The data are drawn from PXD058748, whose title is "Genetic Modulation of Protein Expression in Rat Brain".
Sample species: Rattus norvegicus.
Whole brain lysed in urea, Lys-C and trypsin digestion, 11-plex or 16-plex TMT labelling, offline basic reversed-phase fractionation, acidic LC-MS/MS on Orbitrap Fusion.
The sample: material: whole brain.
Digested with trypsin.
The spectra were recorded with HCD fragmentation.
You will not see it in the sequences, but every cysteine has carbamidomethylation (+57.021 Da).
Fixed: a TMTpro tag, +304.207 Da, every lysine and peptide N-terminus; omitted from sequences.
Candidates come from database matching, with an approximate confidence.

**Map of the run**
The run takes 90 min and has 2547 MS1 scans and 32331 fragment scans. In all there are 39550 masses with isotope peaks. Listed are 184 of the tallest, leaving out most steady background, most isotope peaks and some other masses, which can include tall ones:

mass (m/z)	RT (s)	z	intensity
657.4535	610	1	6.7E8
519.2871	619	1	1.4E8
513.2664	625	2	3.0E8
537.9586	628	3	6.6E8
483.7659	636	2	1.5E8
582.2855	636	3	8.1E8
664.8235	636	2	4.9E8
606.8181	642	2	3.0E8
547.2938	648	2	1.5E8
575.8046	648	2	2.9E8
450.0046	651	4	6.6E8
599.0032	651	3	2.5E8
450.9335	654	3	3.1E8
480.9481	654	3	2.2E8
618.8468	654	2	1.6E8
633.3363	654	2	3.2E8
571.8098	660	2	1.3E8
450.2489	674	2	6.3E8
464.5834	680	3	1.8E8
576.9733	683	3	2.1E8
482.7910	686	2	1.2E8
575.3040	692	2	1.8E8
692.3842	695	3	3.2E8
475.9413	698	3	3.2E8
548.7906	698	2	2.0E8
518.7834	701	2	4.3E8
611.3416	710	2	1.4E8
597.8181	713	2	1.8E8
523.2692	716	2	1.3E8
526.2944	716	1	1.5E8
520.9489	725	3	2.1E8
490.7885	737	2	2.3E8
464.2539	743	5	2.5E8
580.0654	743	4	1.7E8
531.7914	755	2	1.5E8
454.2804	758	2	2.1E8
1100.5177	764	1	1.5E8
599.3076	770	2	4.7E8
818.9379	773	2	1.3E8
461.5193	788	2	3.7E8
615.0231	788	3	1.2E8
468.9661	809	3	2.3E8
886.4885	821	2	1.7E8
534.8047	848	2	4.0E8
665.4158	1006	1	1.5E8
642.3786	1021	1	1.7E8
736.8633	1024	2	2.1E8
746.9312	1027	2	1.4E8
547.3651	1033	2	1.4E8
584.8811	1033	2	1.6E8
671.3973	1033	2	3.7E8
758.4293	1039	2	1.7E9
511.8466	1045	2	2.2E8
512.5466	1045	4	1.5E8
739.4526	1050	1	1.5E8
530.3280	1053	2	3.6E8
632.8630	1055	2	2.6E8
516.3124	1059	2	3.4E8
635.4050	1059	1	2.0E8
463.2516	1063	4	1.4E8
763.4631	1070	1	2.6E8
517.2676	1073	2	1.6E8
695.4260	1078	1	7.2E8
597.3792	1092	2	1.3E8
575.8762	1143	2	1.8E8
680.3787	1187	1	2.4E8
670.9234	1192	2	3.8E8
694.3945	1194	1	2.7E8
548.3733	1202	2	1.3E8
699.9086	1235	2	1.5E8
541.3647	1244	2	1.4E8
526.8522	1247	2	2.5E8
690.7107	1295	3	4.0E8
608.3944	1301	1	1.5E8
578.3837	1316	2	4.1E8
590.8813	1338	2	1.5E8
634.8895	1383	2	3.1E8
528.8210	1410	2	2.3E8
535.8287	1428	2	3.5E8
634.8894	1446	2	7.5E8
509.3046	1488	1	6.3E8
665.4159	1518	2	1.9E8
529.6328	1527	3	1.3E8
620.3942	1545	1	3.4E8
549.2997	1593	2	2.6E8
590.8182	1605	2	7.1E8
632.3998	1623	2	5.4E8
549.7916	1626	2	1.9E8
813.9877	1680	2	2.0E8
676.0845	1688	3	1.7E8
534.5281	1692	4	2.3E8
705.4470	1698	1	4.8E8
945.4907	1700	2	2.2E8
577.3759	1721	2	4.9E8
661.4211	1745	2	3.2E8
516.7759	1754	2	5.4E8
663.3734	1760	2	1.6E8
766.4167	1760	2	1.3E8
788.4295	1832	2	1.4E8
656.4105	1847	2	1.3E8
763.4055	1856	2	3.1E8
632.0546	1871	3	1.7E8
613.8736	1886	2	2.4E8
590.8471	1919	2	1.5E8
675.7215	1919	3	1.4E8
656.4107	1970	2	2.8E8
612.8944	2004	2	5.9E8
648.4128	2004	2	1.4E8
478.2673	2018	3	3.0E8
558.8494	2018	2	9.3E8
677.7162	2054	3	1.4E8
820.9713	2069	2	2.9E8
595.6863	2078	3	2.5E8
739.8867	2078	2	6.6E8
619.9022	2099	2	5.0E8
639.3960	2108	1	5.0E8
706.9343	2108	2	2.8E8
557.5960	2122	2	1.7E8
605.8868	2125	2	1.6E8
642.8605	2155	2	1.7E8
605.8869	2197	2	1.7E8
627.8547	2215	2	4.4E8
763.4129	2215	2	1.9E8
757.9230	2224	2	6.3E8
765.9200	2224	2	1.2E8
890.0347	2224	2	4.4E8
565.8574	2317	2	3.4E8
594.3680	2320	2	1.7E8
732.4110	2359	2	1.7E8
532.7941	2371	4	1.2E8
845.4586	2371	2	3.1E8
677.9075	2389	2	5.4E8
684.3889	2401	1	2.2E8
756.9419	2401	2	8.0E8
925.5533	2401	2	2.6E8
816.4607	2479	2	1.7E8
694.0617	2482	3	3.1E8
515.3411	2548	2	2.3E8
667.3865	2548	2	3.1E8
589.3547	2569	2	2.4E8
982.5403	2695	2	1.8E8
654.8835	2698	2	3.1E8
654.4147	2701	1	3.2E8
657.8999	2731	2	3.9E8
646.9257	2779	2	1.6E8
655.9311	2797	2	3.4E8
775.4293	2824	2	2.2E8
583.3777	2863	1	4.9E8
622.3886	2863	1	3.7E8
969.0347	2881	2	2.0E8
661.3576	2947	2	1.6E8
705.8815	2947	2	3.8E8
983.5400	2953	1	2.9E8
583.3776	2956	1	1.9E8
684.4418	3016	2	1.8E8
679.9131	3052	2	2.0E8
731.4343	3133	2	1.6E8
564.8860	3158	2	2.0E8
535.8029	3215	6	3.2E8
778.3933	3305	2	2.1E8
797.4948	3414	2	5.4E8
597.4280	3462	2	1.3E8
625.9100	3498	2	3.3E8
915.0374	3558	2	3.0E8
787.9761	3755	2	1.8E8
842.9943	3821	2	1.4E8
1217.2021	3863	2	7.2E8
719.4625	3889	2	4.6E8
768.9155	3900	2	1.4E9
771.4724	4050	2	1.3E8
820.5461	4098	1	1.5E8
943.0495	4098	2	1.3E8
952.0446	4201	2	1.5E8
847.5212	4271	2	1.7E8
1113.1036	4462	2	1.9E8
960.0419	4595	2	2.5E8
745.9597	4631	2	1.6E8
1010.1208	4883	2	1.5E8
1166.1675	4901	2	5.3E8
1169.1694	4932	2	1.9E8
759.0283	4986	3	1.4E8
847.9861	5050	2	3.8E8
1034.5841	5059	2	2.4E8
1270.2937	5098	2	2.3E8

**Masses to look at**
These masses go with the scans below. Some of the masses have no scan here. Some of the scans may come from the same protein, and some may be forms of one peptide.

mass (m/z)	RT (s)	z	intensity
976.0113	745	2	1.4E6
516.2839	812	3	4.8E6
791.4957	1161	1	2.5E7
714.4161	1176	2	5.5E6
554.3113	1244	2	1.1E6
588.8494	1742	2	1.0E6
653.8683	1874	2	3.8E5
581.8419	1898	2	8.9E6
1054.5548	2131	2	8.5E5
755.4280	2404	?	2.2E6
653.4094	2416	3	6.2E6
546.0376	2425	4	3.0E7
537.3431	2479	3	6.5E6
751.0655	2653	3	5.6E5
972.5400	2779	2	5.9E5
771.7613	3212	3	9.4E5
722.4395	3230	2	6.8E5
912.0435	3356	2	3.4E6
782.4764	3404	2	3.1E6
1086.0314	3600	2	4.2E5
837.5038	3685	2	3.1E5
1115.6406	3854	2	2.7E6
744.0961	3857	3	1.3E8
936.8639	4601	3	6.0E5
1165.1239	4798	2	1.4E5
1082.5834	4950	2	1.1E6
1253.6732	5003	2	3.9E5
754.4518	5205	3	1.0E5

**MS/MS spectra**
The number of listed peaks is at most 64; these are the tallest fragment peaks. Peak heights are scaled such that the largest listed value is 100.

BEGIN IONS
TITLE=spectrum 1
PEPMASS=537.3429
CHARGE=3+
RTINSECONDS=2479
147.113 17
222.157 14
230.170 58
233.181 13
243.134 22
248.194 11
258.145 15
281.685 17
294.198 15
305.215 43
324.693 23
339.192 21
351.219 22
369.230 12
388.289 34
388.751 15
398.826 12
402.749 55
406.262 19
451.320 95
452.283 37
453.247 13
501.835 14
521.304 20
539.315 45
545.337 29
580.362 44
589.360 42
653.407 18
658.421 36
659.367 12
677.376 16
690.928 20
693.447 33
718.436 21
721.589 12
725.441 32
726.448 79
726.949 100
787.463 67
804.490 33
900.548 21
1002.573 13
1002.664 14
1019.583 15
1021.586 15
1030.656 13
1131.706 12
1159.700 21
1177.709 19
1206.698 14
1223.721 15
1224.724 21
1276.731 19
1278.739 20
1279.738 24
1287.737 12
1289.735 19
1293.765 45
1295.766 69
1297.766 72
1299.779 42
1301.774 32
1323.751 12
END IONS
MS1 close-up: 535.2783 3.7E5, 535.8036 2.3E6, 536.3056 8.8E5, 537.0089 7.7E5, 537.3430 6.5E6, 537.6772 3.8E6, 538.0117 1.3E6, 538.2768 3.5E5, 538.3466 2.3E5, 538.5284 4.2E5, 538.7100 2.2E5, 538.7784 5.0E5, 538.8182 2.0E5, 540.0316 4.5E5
Ions assigned: 451.32 y1, 580.36 y2, 693.45 y3, 406.26 b1, 281.69 b2++, 804.49 b4, 402.75 b4++, 1030.66 b6, 1159.70 b7, 545.34 b2-NH3, 658.42 b3-NH3, 787.46 b4-NH3, 900.55 b5-NH3, 1002.66 a6, 1131.71 a7, 305.22 tag ion
Assignment: TRLEILEK [99%]
Source protein: Spartin (Spart, E9PT90)

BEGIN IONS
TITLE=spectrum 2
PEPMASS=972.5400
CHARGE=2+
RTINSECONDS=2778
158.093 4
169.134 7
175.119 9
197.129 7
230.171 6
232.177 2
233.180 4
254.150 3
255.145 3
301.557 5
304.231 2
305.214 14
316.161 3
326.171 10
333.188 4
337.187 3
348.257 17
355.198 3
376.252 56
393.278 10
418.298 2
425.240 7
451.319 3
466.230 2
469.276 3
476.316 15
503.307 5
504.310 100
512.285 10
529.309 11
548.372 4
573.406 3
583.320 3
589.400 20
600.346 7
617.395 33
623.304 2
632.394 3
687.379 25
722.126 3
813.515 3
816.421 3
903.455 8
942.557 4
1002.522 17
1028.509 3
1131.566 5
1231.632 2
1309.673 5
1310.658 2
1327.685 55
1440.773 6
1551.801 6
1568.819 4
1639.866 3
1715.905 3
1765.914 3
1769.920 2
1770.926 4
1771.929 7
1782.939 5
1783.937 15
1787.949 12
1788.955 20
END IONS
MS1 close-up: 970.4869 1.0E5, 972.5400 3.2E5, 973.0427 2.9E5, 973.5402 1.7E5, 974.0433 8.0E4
Ions assigned: 175.12 y1, 333.19 y3, 529.31 y5, 600.35 y6, 687.38 y7, 816.42 y8, 903.46 y9, 1002.52 y10, 1131.57 y11, 1327.69 y13, 1440.77 y14, 1568.82 y15, 376.25 b1, 504.31 b2, 617.40 b3, 813.52 b5, 942.56 b6, 158.09 y1-NH3, 316.16 y3-NH3, 512.29 y5-NH3, 583.32 y6-NH3, 1309.67 y13-H2O, 1310.66 y13-NH3, 1551.80 y15-NH3, 348.26 a1, 476.32 a2, 589.40 a3, 169.13 internal PV-CO, 197.13 internal PV, 254.15 internal PVG, 326.17 internal PVE, 355.20 internal SAPV, 425.24 internal PVEV, 305.21 tag ion
Assignment: AQIPVEVSESAPVGTR [99%]
Source protein: Protocadherin-8 (Pcdh8, D3ZE55)

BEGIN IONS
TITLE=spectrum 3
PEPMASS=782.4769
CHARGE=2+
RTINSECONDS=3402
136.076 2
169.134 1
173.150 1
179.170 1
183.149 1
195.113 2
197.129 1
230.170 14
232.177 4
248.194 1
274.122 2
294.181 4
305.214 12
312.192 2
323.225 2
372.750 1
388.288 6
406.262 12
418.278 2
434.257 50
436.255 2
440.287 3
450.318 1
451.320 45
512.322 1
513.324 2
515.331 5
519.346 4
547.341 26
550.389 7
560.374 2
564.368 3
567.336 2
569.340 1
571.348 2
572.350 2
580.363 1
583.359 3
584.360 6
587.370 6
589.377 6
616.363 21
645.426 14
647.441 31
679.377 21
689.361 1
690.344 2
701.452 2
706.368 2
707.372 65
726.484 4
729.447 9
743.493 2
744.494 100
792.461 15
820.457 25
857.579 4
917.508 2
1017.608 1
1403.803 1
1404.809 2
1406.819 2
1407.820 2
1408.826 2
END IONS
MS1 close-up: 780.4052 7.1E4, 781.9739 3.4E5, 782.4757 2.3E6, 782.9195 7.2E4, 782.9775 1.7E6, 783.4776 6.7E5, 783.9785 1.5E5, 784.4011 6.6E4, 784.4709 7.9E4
Ions assigned: 451.32 y1, 550.39 y2, 647.44 y3, 744.49 y4, 372.75 y4++, 857.58 y5, 1017.61 y6, 434.26 b1, 547.34 b2, 707.37 b3, 820.46 b4, 917.51 b5, 726.48 y4-H2O, 689.36 b3-H2O, 406.26 a1, 519.35 a2, 679.38 a3, 792.46 a4, 169.13 internal PV-CO, 195.11 internal PP, 197.13 internal PV, 274.12 internal LC, 294.18 internal PPV, 305.21 tag ion
Assignment: ELCLPPVK [99%]
Source protein: Iron-sulfur cluster assembly enzyme ISCU (Iscu, F6T7V8)

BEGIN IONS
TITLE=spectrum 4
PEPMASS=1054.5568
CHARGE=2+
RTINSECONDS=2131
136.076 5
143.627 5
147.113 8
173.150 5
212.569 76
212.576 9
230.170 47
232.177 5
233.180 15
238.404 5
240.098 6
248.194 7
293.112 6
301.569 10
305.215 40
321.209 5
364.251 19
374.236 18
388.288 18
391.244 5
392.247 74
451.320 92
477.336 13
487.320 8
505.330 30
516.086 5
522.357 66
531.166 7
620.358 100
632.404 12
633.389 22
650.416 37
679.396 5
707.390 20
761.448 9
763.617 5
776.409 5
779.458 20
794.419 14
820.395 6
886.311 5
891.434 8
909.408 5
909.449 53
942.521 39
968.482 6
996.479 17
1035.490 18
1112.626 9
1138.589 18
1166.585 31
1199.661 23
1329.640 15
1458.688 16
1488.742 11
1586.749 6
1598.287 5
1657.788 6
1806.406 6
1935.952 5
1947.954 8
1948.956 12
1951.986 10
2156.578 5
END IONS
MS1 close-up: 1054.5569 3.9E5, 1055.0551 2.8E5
Ions assigned: 451.32 y1, 522.36 y2, 650.42 y3, 779.46 y4, 942.52 y5, 1112.63 y7, 1199.66 y8, 1488.74 y11, 392.25 b1, 505.33 b2, 620.36 b3, 707.39 b4, 794.42 b5, 909.45 b6, 996.48 b7, 1166.59 b9, 1329.64 b10, 1458.69 b11, 1586.75 b12, 1657.79 b13, 632.40 y3-H2O, 633.39 y3-NH3, 761.45 y4-H2O, 487.32 b2-H2O, 776.41 b5-H2O, 891.43 b6-H2O, 1035.49 b8-H2O, 364.25 a1, 477.34 a2, 679.40 a4, 968.48 a7, 1138.59 a9, 293.11 internal YE, 136.08 immonium Y, 305.22 tag ion
Assignment: SIDSSDSGIYEQAK [99%]
Source protein: T-box brain transcription factor 1 (Tbr1, D4A6N8)

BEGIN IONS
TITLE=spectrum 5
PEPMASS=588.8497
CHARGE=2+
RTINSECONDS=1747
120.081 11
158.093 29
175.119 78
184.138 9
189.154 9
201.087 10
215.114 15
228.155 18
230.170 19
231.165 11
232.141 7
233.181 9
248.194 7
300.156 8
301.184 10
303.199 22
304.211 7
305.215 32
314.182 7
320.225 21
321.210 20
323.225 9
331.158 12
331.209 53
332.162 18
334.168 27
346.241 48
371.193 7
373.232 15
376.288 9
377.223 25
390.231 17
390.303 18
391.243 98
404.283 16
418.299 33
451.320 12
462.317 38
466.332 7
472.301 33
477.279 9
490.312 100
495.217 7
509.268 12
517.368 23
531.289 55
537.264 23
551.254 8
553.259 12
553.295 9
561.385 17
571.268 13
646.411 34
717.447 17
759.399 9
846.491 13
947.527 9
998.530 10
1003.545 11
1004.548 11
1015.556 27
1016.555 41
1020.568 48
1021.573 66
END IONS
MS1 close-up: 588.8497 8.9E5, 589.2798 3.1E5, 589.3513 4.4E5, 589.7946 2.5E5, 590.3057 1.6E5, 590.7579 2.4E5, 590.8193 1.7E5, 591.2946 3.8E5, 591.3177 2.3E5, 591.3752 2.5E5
Ions assigned: 175.12 y1, 232.14 y2, 331.21 y3, 531.29 y5, 759.40 y7, 418.30 b1, 517.37 b2, 646.41 b3, 717.45 b4, 846.49 b5, 158.09 y1-NH3, 215.11 y2-NH3, 314.18 y3-NH3, 390.30 a1, 300.16 internal VEA, 305.22 tag ion
Assignment: LVEAEVGR [99%]
Source protein: Protocadherin-8 (Pcdh8, D3ZE55)

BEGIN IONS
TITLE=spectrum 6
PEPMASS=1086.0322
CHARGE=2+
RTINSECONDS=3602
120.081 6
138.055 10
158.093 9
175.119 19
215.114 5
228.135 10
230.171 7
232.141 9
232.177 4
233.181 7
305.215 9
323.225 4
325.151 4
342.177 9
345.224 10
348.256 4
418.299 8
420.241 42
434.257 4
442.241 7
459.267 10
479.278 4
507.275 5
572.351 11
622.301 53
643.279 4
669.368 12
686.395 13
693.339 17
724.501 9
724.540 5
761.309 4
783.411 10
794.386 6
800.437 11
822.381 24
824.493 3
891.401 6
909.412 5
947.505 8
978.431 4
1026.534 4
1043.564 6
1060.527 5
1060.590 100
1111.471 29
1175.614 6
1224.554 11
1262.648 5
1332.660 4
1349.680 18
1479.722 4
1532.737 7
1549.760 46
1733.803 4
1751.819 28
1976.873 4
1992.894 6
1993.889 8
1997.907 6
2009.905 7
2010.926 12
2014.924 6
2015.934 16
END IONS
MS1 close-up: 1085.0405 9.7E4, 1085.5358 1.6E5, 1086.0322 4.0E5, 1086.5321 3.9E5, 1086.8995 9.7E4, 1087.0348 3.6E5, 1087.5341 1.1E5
Ions assigned: 175.12 y1, 232.14 y2, 345.22 y3, 459.27 y4, 572.35 y5, 686.40 y6, 800.44 y7, 947.51 y8, 1060.59 y9, 1175.61 y10, 1262.65 y11, 1349.68 y12, 1549.76 y14, 1751.82 y16, 420.24 b1, 507.28 b2, 622.30 b3, 693.34 b4, 822.38 b5, 909.41 b6, 1111.47 b8, 1224.55 b9, 158.09 y1-NH3, 215.11 y2-NH3, 442.24 y4-NH3, 669.37 y6-NH3, 783.41 y7-NH3, 1043.56 y9-NH3, 1332.66 y12-NH3, 1532.74 y14-NH3, 1733.80 y16-H2O, 891.40 b6-H2O, 978.43 b7-H2O, 479.28 a2, 794.39 a5, 228.14 internal NL, 342.18 internal NNL, 120.08 immonium F, 305.22 tag ion
Assignment: DSDAESSDLFNNLNLGR [99%]
Source protein: Zinc finger protein 330 (Zfp330, D3ZSN4)

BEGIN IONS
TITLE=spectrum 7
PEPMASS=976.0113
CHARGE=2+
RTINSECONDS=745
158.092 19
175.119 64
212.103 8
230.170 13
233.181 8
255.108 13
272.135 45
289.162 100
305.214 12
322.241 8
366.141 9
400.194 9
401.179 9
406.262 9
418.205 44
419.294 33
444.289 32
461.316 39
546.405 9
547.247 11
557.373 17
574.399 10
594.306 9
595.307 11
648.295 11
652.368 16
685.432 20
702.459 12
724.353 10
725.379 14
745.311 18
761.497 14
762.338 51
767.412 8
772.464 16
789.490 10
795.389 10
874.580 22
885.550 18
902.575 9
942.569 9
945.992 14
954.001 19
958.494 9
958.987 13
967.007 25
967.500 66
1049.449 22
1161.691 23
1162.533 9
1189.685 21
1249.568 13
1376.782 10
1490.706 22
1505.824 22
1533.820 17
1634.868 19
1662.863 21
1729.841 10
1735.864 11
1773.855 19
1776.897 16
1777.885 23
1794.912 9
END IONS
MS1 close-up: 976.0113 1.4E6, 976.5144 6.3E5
Ions assigned: 175.12 y1, 289.16 y2, 418.21 y3, 547.25 y4, 648.30 y5, 762.34 y6, 1049.45 y9, 1162.53 y10, 1249.57 y11, 1490.71 y13, 461.32 b1, 574.40 b2, 702.46 b3, 789.49 b4, 902.58 b5, 1189.69 b8, 652.37 b9++, 1533.82 b11, 767.41 b11++, 1662.86 b12, 1776.90 b13, 158.09 y1-NH3, 272.14 y2-NH3, 400.19 y3-H2O, 401.18 y3-NH3, 745.31 y6-NH3, 557.37 b2-NH3, 685.43 b3-NH3, 772.46 b4-NH3, 885.55 b5-NH3, 942.57 b6-NH3, 546.41 a2, 761.50 a4, 874.58 a5, 1161.69 a8, 1505.82 a11, 1634.87 a12, 967.01 prec-H2O++, 967.50 prec-NH3++, 305.21 tag ion
Assignment: RLQSIGTENTEENR [99%]
Source protein: Fructose-bisphosphate aldolase A (Aldoa, P05065)

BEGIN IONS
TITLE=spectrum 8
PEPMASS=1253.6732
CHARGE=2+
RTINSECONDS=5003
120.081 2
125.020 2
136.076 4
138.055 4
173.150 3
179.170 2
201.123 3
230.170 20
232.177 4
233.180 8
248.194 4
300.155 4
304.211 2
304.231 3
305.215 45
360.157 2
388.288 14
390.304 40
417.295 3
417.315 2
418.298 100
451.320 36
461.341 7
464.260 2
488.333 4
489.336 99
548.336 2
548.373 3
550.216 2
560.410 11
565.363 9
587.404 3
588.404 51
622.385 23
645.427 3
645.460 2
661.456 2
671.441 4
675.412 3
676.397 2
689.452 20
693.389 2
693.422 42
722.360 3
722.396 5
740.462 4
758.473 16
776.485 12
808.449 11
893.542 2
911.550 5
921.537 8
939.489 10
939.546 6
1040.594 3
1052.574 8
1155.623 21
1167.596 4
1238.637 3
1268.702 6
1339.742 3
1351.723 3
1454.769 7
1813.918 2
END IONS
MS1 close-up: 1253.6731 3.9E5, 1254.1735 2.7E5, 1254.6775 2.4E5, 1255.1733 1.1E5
Ions assigned: 451.32 y1, 565.36 y2, 622.39 y3, 693.42 y4, 808.45 y5, 939.49 y6, 1052.57 y7, 1167.60 y8, 1238.64 y9, 1351.72 y10, 418.30 b1, 489.34 b2, 588.40 b3, 689.45 b4, 776.49 b5, 939.55 b6, 1040.59 b7, 1155.62 b8, 1268.70 b9, 1339.74 b10, 1454.77 b11, 1813.92 b14, 548.34 y2-NH3, 675.41 y4-H2O, 676.40 y4-NH3, 671.44 b4-H2O, 758.47 b5-H2O, 921.54 b6-H2O, 390.30 a1, 461.34 a2, 560.41 a3, 661.46 a4, 911.55 a6, 201.12 internal VT, 300.16 internal DIA, 360.16 internal DLM, 136.08 immonium Y, 305.22 tag ion
Assignment: LAVTSYTDIADLMDAGNK [99%]
Source protein: Kinesin-like protein KIF1B (Kif1b, O88658)

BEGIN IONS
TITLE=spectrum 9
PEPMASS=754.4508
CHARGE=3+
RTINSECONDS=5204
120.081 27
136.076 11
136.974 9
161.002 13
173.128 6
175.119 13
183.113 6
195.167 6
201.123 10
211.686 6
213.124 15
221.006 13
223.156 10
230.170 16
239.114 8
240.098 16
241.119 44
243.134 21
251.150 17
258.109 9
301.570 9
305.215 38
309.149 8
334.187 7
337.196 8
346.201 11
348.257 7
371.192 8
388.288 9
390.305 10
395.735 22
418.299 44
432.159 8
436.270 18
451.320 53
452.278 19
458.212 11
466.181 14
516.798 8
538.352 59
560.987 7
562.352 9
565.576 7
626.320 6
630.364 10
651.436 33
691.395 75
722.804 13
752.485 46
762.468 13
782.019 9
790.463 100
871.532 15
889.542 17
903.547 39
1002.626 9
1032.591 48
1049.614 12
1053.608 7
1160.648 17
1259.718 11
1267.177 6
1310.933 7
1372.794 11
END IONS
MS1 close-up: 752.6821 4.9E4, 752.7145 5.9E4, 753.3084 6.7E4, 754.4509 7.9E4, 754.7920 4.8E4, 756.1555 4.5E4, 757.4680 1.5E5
Ions assigned: 451.32 y1, 538.35 y2, 651.44 y3, 752.49 y4, 889.54 y5, 1002.63 y6, 418.30 b1, 562.35 b3, 691.40 b4, 790.46 b5, 903.55 b6, 1032.59 b7, 1160.65 b8, 1259.72 b9, 1372.79 b10, 871.53 y5-H2O, 436.27 y5-H2O++, 390.31 a1, 762.47 a5, 173.13 internal LS-CO, 183.11 internal LS-H2O, 201.12 internal LS, 223.16 internal LH-CO, 239.11 internal HT, 240.10 internal EQ-H2O, 243.13 internal LE, 251.15 internal LH, 258.11 internal EQ, 371.19 internal LEQ, 305.22 tag ion
Assignment: LGSEVLEQVLHTLSK [99%]
Source protein: Capping protein, Arp2/3 and myosin-I linker protein 3 (Carmil3, Q5XHY1)

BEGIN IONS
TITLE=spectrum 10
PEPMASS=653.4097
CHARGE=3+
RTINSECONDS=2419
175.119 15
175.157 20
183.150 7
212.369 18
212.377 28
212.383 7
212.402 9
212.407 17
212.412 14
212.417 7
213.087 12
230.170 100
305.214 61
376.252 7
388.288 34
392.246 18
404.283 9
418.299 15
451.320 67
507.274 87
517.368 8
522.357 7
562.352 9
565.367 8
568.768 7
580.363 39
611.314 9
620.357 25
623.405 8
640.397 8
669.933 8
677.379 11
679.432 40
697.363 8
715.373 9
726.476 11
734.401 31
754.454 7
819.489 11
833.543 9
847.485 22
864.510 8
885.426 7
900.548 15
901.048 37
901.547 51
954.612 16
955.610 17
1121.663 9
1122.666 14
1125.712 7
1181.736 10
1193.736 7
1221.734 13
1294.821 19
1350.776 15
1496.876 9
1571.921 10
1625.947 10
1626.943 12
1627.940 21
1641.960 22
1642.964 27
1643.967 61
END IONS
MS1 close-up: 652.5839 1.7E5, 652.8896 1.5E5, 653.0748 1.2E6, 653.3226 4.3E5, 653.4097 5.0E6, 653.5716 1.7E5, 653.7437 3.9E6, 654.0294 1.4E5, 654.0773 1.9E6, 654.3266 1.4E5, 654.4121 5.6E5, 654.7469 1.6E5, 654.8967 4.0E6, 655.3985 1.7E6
Ions assigned: 451.32 y1, 580.36 y2, 679.43 y3, 669.93 y7++, 726.48 y8++, 392.25 b1, 507.27 b2, 620.36 b3, 677.38 b4, 734.40 b5, 847.49 b6, 640.40 b7++, 754.45 b9++, 562.35 y2-H2O, 819.49 a6, 305.21 tag ion
Assignment: SDLGGIKVEK [99%]
Source protein: Cathepsin D (Ctsd, P24268)

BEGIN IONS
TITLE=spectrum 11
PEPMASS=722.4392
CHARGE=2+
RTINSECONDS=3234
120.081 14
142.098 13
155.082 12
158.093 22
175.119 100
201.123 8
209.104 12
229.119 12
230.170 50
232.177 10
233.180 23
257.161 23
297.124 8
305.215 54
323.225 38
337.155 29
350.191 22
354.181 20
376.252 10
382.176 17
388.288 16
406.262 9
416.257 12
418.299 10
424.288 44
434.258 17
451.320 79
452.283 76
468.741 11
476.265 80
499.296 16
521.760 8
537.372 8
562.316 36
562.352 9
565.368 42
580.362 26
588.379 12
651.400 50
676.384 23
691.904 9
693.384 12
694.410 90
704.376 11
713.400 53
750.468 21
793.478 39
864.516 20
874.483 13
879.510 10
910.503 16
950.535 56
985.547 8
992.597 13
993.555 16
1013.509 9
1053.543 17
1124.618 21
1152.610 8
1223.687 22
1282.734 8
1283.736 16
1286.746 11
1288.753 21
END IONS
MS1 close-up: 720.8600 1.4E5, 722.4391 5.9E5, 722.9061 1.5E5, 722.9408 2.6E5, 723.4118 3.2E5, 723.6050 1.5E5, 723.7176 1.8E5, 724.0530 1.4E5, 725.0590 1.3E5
Ions assigned: 451.32 y1, 580.36 y2, 651.40 y3, 750.47 y4, 879.51 y5, 992.60 y6, 452.28 b1, 565.37 b2, 694.41 b3, 793.48 b4, 864.52 b5, 993.56 b6, 562.35 y2-H2O, 424.29 a1, 537.37 a2, 120.08 immonium F, 305.22 tag ion
Assignment: FLEVAEK [99%]
Source protein: Sterile alpha motif domain containing 9 like (Samd9l, A0A8I6AKY8)

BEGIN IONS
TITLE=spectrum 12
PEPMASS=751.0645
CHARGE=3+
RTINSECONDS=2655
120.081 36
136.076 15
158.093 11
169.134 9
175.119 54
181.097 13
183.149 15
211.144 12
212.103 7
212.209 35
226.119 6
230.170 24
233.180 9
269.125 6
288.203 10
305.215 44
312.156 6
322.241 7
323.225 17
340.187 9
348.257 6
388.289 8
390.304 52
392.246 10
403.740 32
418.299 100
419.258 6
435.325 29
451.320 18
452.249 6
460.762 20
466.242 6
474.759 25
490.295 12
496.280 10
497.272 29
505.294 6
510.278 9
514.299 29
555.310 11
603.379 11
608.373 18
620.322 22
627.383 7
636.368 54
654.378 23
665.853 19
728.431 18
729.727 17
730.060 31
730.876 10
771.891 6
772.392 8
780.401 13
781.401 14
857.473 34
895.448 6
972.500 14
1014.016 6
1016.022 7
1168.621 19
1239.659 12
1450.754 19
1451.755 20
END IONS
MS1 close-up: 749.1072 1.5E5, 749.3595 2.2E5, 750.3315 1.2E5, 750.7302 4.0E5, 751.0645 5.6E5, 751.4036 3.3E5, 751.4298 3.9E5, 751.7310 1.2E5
Ions assigned: 175.12 y1, 514.30 y4, 627.38 y5, 728.43 y6, 857.47 y7, 972.50 y8, 1168.62 y10, 1239.66 y11, 1450.75 y13, 392.25 b1, 555.31 b2, 654.38 b3, 158.09 y1-NH3, 497.27 y4-NH3, 636.37 b3-H2O, 729.73 prec-CH4SO+++, 312.16 internal PVD, 340.19 internal PLE, 136.08 immonium Y, 305.22 tag ion, 730.06 prec-CH4SO+++ isotope, 1451.76 y13 isotope
Assignment: SYVM[Oxidation]PNAPVDETLPLER [90%]
Source protein: Endonuclease (Endog, A6JTV7)

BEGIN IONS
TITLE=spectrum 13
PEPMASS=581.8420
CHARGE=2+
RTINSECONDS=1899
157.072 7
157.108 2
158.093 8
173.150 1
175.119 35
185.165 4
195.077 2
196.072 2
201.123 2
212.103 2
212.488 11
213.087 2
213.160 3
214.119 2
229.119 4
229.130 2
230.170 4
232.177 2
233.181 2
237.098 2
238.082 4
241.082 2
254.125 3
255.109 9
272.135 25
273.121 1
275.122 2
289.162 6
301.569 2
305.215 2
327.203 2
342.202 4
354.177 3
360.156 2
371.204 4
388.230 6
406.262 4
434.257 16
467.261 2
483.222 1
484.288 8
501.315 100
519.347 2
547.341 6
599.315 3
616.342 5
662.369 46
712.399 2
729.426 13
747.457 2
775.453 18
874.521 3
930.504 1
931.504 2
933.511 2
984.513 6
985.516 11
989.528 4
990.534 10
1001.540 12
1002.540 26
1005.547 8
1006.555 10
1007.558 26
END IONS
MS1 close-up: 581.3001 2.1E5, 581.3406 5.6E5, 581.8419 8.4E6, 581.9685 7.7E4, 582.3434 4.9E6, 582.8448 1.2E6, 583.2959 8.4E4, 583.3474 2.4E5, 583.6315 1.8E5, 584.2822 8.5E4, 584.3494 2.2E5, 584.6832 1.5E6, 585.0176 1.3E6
Ions assigned: 175.12 y1, 289.16 y2, 388.23 y3, 501.32 y4, 616.34 y5, 729.43 y6, 434.26 b1, 547.34 b2, 662.37 b3, 775.45 b4, 874.52 b5, 157.11 y1-H2O, 158.09 y1-NH3, 272.14 y2-NH3, 371.20 y3-NH3, 484.29 y4-NH3, 599.32 y5-NH3, 712.40 y6-NH3, 406.26 a1, 519.35 a2, 747.46 a4, 185.17 internal LV-CO, 201.12 internal ID-CO, 213.16 internal LV, 214.12 internal VN, 229.12 internal ID, 327.20 internal LVN, 342.20 internal IDL, 305.22 tag ion
Assignment: EIDLVNR [99%]
Source protein: Caveolin-1 (Cav1, P41350) (or a close relative)

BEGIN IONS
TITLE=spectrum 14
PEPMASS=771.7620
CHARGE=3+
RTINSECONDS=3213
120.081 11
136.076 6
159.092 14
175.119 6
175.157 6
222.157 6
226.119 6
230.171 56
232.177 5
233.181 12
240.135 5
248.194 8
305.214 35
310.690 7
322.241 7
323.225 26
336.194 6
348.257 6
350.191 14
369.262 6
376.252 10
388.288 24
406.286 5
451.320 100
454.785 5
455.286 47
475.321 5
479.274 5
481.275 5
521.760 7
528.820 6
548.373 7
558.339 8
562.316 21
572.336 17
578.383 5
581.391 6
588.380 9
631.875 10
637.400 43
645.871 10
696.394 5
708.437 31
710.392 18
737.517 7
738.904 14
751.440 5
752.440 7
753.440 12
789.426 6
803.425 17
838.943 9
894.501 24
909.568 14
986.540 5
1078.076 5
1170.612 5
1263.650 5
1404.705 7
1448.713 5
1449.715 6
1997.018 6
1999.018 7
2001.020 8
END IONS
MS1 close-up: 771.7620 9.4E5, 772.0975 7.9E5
Ions assigned: 451.32 y1, 637.40 y2, 708.44 y3, 894.50 y5, 1170.61 y7, 1404.71 y9, 737.52 b1, 369.26 b1++, 909.57 b3, 455.29 b3++, 528.82 b4++, 572.34 b5++, 645.87 b6++, 710.39 b7++, 738.90 b8++, 803.43 b9++, 838.94 b10++, 310.69 y2-NH3++, 120.08 immonium F, 159.09 immonium W, 305.21 tag ion
Assignment: KGDFSFEGEAWK [99%]
Source protein: Ribosomal protein S6 kinase (Rps6ka5, D3ZY17)

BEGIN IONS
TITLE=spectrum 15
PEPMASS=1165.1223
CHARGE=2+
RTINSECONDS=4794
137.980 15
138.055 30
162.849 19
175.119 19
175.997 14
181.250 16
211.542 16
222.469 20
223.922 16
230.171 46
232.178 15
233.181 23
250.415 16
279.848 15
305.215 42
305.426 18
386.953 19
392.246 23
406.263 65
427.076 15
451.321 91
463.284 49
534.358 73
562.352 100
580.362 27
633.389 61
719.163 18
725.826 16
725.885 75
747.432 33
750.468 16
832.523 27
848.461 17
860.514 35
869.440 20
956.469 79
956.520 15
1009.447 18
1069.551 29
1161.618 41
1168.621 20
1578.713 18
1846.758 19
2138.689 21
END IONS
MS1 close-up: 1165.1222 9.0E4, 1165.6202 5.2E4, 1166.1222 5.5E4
Ions assigned: 451.32 y1, 580.36 y2, 869.44 y4, 956.47 y5, 1069.55 y6, 1168.62 y7, 406.26 b1, 463.28 b2, 562.35 b3, 633.39 b4, 747.43 b6, 860.51 b7, 1161.62 b9, 534.36 a3, 832.52 a7, 305.22 tag ion
Assignment: TGVAGGLWDVLSCEEK [99%]
Source protein: Macrophage mannose receptor 1 (Mrc1, D3ZD31)

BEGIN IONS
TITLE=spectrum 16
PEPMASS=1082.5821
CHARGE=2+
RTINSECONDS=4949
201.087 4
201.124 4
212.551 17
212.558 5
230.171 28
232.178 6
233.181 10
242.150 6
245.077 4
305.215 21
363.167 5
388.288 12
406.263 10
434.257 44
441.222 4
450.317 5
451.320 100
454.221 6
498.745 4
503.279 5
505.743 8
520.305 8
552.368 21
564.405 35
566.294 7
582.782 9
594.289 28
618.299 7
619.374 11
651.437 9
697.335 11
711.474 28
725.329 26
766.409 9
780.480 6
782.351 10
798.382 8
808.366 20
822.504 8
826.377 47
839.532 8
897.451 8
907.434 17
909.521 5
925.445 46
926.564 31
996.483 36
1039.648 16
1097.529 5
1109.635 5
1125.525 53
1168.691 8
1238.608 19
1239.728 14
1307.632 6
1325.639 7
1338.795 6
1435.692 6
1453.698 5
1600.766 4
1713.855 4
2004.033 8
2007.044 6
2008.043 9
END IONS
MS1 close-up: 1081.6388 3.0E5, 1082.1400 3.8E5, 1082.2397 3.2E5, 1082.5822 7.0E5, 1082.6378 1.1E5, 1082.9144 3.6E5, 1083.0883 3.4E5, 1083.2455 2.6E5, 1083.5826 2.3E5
Ions assigned: 451.32 y1, 564.41 y2, 711.47 y3, 839.53 y4, 926.56 y5, 1039.65 y6, 1168.69 y7, 1239.73 y8, 1338.80 y9, 434.26 b1, 594.29 b2, 725.33 b3, 826.38 b4, 925.45 b5, 996.48 b6, 1125.53 b7, 1238.61 b8, 1325.64 b9, 1453.70 b10, 1600.77 b11, 1713.86 b12, 822.50 y4-NH3, 808.37 b4-H2O, 907.43 b5-H2O, 1307.63 b9-H2O, 1435.69 b10-H2O, 406.26 a1, 566.29 a2, 697.34 a3, 798.38 a4, 897.45 a5, 1097.53 a7, 201.09 internal AE, 201.12 internal TV, 363.17 internal SQF, 305.22 tag ion
Assignment: ECMTVAEISQFLK [99%]
Source protein: ADP-ribosylation factor-like protein 5A (Arl5a, P51646)

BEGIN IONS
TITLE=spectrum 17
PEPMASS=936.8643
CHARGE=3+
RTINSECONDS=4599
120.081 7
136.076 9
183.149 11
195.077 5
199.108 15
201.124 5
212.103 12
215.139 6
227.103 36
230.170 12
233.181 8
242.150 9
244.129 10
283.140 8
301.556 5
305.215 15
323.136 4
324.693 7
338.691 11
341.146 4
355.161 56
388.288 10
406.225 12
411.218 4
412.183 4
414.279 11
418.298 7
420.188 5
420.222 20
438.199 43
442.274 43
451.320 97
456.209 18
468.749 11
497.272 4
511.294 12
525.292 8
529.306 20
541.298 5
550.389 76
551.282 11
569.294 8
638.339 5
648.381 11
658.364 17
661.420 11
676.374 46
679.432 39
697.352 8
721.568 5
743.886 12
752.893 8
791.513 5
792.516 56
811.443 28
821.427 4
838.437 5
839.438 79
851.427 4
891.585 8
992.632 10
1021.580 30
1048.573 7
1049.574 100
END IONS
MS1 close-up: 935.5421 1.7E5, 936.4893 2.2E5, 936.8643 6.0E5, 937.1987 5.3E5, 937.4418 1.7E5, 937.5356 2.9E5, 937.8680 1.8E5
Ions assigned: 451.32 y1, 550.39 y2, 679.43 y3, 792.52 y4, 891.59 y5, 992.63 y6, 442.27 b1, 529.31 b2, 676.37 b3, 338.69 b3++, 839.44 b4, 420.22 b4++, 468.75 b5++, 1049.57 b6, 525.29 b6++, 638.34 b8++, 752.89 b10++, 661.42 y3-H2O, 511.29 b2-H2O, 658.36 b3-H2O, 821.43 b4-H2O, 411.22 b4-H2O++, 743.89 b10-H2O++, 414.28 a1, 648.38 a3, 811.44 a4, 1021.58 a6, 199.11 internal PE-CO, 201.12 internal TV, 215.14 internal TL, 227.10 internal PE, 242.15 internal LQ, 355.16 internal PEQ, 456.21 internal PEQT, 569.29 internal PEQTL, 697.35 internal PEQTLQ, 120.08 immonium F, 136.08 immonium Y, 305.22 tag ion
Assignment: HSFYPIPEQTLQATVLEVK [99%]
Source protein: Voltage-gated delayed rectifier potassium channel KCNH1 (Kcnh1, Q63472)

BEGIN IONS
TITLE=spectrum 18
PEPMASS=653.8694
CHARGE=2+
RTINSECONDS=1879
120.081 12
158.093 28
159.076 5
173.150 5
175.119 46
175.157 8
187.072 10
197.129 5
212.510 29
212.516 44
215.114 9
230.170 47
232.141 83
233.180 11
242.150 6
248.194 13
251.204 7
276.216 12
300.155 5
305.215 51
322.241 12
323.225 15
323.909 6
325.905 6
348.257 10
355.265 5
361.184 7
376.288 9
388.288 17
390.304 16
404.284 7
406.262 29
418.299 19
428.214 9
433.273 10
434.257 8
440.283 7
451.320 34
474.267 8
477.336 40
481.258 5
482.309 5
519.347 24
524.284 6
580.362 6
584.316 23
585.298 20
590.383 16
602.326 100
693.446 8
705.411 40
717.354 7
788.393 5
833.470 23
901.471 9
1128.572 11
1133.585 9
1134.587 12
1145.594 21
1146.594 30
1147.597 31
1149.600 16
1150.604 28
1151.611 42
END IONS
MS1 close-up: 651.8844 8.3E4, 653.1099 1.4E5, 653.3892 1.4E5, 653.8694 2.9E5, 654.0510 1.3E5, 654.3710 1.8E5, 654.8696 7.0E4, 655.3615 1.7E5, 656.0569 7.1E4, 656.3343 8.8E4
Ions assigned: 175.12 y1, 232.14 y2, 361.18 y3, 474.27 y4, 602.33 y5, 717.35 y6, 788.39 y7, 901.47 y8, 406.26 b1, 519.35 b2, 590.38 b3, 705.41 b4, 833.47 b5, 158.09 y1-NH3, 215.11 y2-NH3, 584.32 y5-H2O, 585.30 y5-NH3, 300.16 internal LAD, 428.21 internal LADQ, 305.22 tag ion
Assignment: TLADQLEGR [99%]
Source protein: Ribosomal oxygenase 2 (Riox2, Q8CFC1)

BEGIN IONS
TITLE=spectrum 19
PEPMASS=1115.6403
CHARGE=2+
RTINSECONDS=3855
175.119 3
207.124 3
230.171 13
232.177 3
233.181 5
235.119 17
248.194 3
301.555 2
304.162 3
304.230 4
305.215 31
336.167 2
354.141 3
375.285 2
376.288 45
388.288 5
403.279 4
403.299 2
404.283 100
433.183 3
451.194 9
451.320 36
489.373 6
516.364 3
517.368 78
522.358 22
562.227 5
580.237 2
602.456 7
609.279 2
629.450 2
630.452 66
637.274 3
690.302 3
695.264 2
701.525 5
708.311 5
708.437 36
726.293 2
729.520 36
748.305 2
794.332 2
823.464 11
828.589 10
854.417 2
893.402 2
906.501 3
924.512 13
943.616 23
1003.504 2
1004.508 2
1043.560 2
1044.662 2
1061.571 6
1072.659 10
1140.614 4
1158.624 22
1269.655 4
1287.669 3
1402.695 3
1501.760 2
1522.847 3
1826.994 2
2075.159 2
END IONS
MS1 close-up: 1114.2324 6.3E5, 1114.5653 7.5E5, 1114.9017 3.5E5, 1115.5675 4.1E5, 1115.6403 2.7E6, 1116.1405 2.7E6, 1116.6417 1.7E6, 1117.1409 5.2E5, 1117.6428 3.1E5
Ions assigned: 451.32 y1, 522.36 y2, 708.44 y3, 823.46 y4, 924.51 y5, 1061.57 y6, 1158.62 y7, 1287.67 y8, 1402.70 y9, 1501.76 y10, 1826.99 y13, 404.28 b1, 517.37 b2, 630.45 b3, 729.52 b4, 828.59 b5, 943.62 b6, 1072.66 b7, 1522.85 b11, 906.50 y5-H2O, 1043.56 y6-H2O, 1140.61 y7-H2O, 1269.66 y8-H2O, 376.29 a1, 489.37 a2, 602.46 a3, 701.53 a4, 1044.66 a7, 207.12 internal PH-CO, 235.12 internal PH, 336.17 internal PHT, 354.14 internal HTD, 451.19 internal PHTD, 637.27 internal PHTDW, 708.31 internal PHTDWA, 305.22 tag ion
Assignment: VLLVVDEPHTDWAK [99%]
Source protein: Synapsin-2 (Syn2, Q63537)

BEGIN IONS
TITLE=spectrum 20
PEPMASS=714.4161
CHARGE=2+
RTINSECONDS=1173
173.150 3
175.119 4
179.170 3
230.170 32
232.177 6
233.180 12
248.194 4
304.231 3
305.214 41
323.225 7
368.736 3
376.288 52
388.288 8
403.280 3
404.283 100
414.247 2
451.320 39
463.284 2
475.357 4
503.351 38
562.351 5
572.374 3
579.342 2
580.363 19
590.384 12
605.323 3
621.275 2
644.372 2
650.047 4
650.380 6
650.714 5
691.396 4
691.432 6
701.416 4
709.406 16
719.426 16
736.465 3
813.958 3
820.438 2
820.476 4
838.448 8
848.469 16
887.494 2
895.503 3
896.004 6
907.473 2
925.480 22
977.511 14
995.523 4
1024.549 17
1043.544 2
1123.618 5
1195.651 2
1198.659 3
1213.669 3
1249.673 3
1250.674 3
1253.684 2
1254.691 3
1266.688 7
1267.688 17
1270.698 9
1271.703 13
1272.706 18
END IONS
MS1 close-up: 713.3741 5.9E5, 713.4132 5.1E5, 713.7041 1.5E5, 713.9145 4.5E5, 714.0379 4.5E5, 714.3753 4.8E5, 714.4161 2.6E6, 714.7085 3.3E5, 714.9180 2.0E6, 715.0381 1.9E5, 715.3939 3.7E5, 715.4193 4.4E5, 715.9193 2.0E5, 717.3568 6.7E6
Ions assigned: 451.32 y1, 580.36 y2, 709.41 y3, 838.45 y4, 925.48 y5, 1024.55 y6, 404.28 b1, 503.35 b2, 590.38 b3, 719.43 b4, 848.47 b5, 977.51 b6, 562.35 y2-H2O, 691.40 y3-H2O, 820.44 y4-H2O, 907.47 y5-H2O, 572.37 b3-H2O, 701.42 b4-H2O, 376.29 a1, 475.36 a2, 691.43 a4, 820.48 a5, 305.21 tag ion
Assignment: VVSEEEK [99%]
Source protein: Coiled-coil domain-containing protein 43 (Ccdc43, Q5BK07) (or a close relative)

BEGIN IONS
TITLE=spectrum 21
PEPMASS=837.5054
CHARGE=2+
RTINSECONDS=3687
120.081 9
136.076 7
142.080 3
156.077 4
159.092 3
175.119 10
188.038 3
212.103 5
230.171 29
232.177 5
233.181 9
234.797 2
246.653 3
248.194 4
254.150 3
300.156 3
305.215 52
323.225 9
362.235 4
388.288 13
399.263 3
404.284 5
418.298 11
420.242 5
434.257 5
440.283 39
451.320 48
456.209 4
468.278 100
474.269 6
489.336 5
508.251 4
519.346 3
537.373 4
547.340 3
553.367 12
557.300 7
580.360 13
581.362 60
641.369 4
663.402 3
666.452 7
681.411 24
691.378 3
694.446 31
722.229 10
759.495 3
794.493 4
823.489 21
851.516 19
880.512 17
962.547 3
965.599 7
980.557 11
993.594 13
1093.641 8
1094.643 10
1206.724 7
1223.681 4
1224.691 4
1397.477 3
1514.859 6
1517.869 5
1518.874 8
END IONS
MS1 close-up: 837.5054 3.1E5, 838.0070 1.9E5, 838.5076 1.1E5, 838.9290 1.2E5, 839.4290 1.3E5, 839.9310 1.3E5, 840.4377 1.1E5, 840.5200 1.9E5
Ions assigned: 451.32 y1, 580.36 y2, 681.41 y3, 794.49 y4, 851.52 y5, 980.56 y6, 1093.64 y7, 1206.72 y8, 468.28 b1, 581.36 b2, 694.45 b3, 823.49 b4, 880.51 b5, 993.59 b6, 1094.64 b7, 1223.68 b8, 663.40 y3-H2O, 962.55 y6-H2O, 440.28 a1, 553.37 a2, 666.45 a3, 965.60 a6, 300.16 internal IEG, 136.08 immonium Y, 305.22 tag ion, 1224.69 b8 isotope
Assignment: YIIEGLTEK [99%]
Source protein: Integrator complex subunit 10 (Ints10, A0ABK0M081)

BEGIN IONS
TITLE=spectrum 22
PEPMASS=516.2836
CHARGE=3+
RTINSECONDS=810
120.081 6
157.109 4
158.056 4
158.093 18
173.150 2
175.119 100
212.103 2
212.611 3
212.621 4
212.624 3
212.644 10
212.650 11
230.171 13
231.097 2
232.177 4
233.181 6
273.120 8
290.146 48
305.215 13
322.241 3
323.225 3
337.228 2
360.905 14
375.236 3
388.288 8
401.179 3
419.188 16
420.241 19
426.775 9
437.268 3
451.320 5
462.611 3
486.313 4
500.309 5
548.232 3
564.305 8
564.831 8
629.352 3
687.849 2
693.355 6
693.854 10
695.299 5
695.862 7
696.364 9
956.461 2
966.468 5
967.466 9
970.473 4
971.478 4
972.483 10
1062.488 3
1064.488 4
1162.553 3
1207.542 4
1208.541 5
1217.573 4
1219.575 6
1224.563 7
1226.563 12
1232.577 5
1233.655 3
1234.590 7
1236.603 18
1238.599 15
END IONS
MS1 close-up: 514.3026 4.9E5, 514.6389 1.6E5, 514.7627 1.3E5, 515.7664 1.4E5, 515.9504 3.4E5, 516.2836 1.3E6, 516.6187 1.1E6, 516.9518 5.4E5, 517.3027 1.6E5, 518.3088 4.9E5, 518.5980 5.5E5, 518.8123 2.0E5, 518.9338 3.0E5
Ions assigned: 175.12 y1, 290.15 y2, 419.19 y3, 548.23 y4, 695.30 y5, 564.31 y6++, 420.24 b1, 426.78 b2++, 500.31 b3++, 564.83 b4++, 629.35 b5++, 157.11 y1-H2O, 158.09 y1-NH3, 273.12 y2-NH3, 401.18 y3-H2O, 120.08 immonium F, 305.22 tag ion
Assignment: DKFEEDR [99%]
Source protein: Acetyl-CoA carboxylase 1 (Acaca, P11497)

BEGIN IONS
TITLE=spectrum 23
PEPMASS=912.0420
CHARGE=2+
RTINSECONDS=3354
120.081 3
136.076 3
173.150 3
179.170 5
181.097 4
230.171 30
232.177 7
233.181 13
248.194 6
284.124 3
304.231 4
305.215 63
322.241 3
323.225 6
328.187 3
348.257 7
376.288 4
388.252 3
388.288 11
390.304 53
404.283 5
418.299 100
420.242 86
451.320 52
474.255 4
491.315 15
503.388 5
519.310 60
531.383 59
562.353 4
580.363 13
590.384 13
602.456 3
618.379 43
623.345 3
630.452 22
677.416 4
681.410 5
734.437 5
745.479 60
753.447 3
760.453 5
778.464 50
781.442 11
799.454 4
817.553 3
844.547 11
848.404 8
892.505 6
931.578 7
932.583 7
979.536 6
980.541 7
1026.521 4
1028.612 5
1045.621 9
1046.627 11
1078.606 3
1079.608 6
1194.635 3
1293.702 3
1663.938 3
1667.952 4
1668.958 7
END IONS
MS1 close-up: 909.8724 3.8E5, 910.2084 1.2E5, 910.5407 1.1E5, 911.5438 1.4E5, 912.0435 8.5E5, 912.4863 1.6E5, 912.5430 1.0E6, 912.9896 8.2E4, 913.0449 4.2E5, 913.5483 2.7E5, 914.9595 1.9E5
Ions assigned: 451.32 y1, 580.36 y2, 681.41 y3, 778.46 y4, 892.51 y5, 979.54 y6, 1078.61 y7, 418.30 b1, 531.38 b2, 630.45 b3, 745.48 b4, 844.55 b5, 931.58 b6, 1045.62 b7, 562.35 y2-H2O, 760.45 y4-H2O, 390.30 a1, 503.39 a2, 602.46 a3, 328.19 internal LVD, 305.22 tag ion, 932.58 b6 isotope, 980.54 y6 isotope, 1046.63 b7 isotope
Assignment: ILVDVSNPTEK [99%]
Source protein: Metalloreductase STEAP3 (Steap3, Q5RKL5)

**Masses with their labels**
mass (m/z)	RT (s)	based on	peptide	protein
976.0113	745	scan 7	RLQSIGTENTEENR	Aldoa
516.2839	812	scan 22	DKFEEDR	Acaca
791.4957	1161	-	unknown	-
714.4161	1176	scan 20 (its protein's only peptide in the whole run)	VVSEEEK	Ccdc43 (or a close relative) (rests on one peptide)
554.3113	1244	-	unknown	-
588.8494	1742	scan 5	LVEAEVGR	Pcdh8
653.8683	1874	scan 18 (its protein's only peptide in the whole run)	TLADQLEGR	Riox2 (rests on one peptide)
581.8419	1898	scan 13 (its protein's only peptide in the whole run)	EIDLVNR	Cav1 (or a close relative) (rests on one peptide)
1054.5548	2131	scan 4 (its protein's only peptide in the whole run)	SIDSSDSGIYEQAK	Tbr1 (rests on one peptide)
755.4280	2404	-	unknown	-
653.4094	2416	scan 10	SDLGGIKVEK	Ctsd
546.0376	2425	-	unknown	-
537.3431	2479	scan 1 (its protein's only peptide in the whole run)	TRLEILEK	Spart (rests on one peptide)
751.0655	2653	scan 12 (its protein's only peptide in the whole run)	SYVM[Oxidation]PNAPVDETLPLER	Endog (rests on one peptide)
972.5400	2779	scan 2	AQIPVEVSESAPVGTR	Pcdh8
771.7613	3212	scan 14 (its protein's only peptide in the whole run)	KGDFSFEGEAWK	Rps6ka5 (rests on one peptide)
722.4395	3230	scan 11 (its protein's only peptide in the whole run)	FLEVAEK	Samd9l (rests on one peptide)
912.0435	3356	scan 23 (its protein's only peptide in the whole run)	ILVDVSNPTEK	Steap3 (rests on one peptide)
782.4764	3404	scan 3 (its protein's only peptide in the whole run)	ELCLPPVK	Iscu (rests on one peptide)
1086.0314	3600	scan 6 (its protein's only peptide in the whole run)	DSDAESSDLFNNLNLGR	Zfp330 (rests on one peptide)
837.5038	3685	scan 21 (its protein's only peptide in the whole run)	YIIEGLTEK	Ints10 (rests on one peptide)
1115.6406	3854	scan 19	VLLVVDEPHTDWAK	Syn2
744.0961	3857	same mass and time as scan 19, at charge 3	VLLVVDEPHTDWAK	Syn2
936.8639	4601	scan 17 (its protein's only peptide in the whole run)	HSFYPIPEQTLQATVLEVK	Kcnh1 (rests on one peptide)
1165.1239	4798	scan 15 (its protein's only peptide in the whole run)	TGVAGGLWDVLSCEEK	Mrc1 (rests on one peptide)
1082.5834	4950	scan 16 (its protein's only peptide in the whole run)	ECMTVAEISQFLK	Arl5a (rests on one peptide)
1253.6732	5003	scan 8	LAVTSYTDIADLMDAGNK	Kif1b
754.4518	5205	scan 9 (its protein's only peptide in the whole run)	LGSEVLEQVLHTLSK	Carmil3 (rests on one peptide)

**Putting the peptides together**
- Scans 2 and 5: 2 peptides of Protocadherin-8 (Pcdh8, D3ZE55). These scans cover residues 138-153 and 536-543 of its 1069 residues.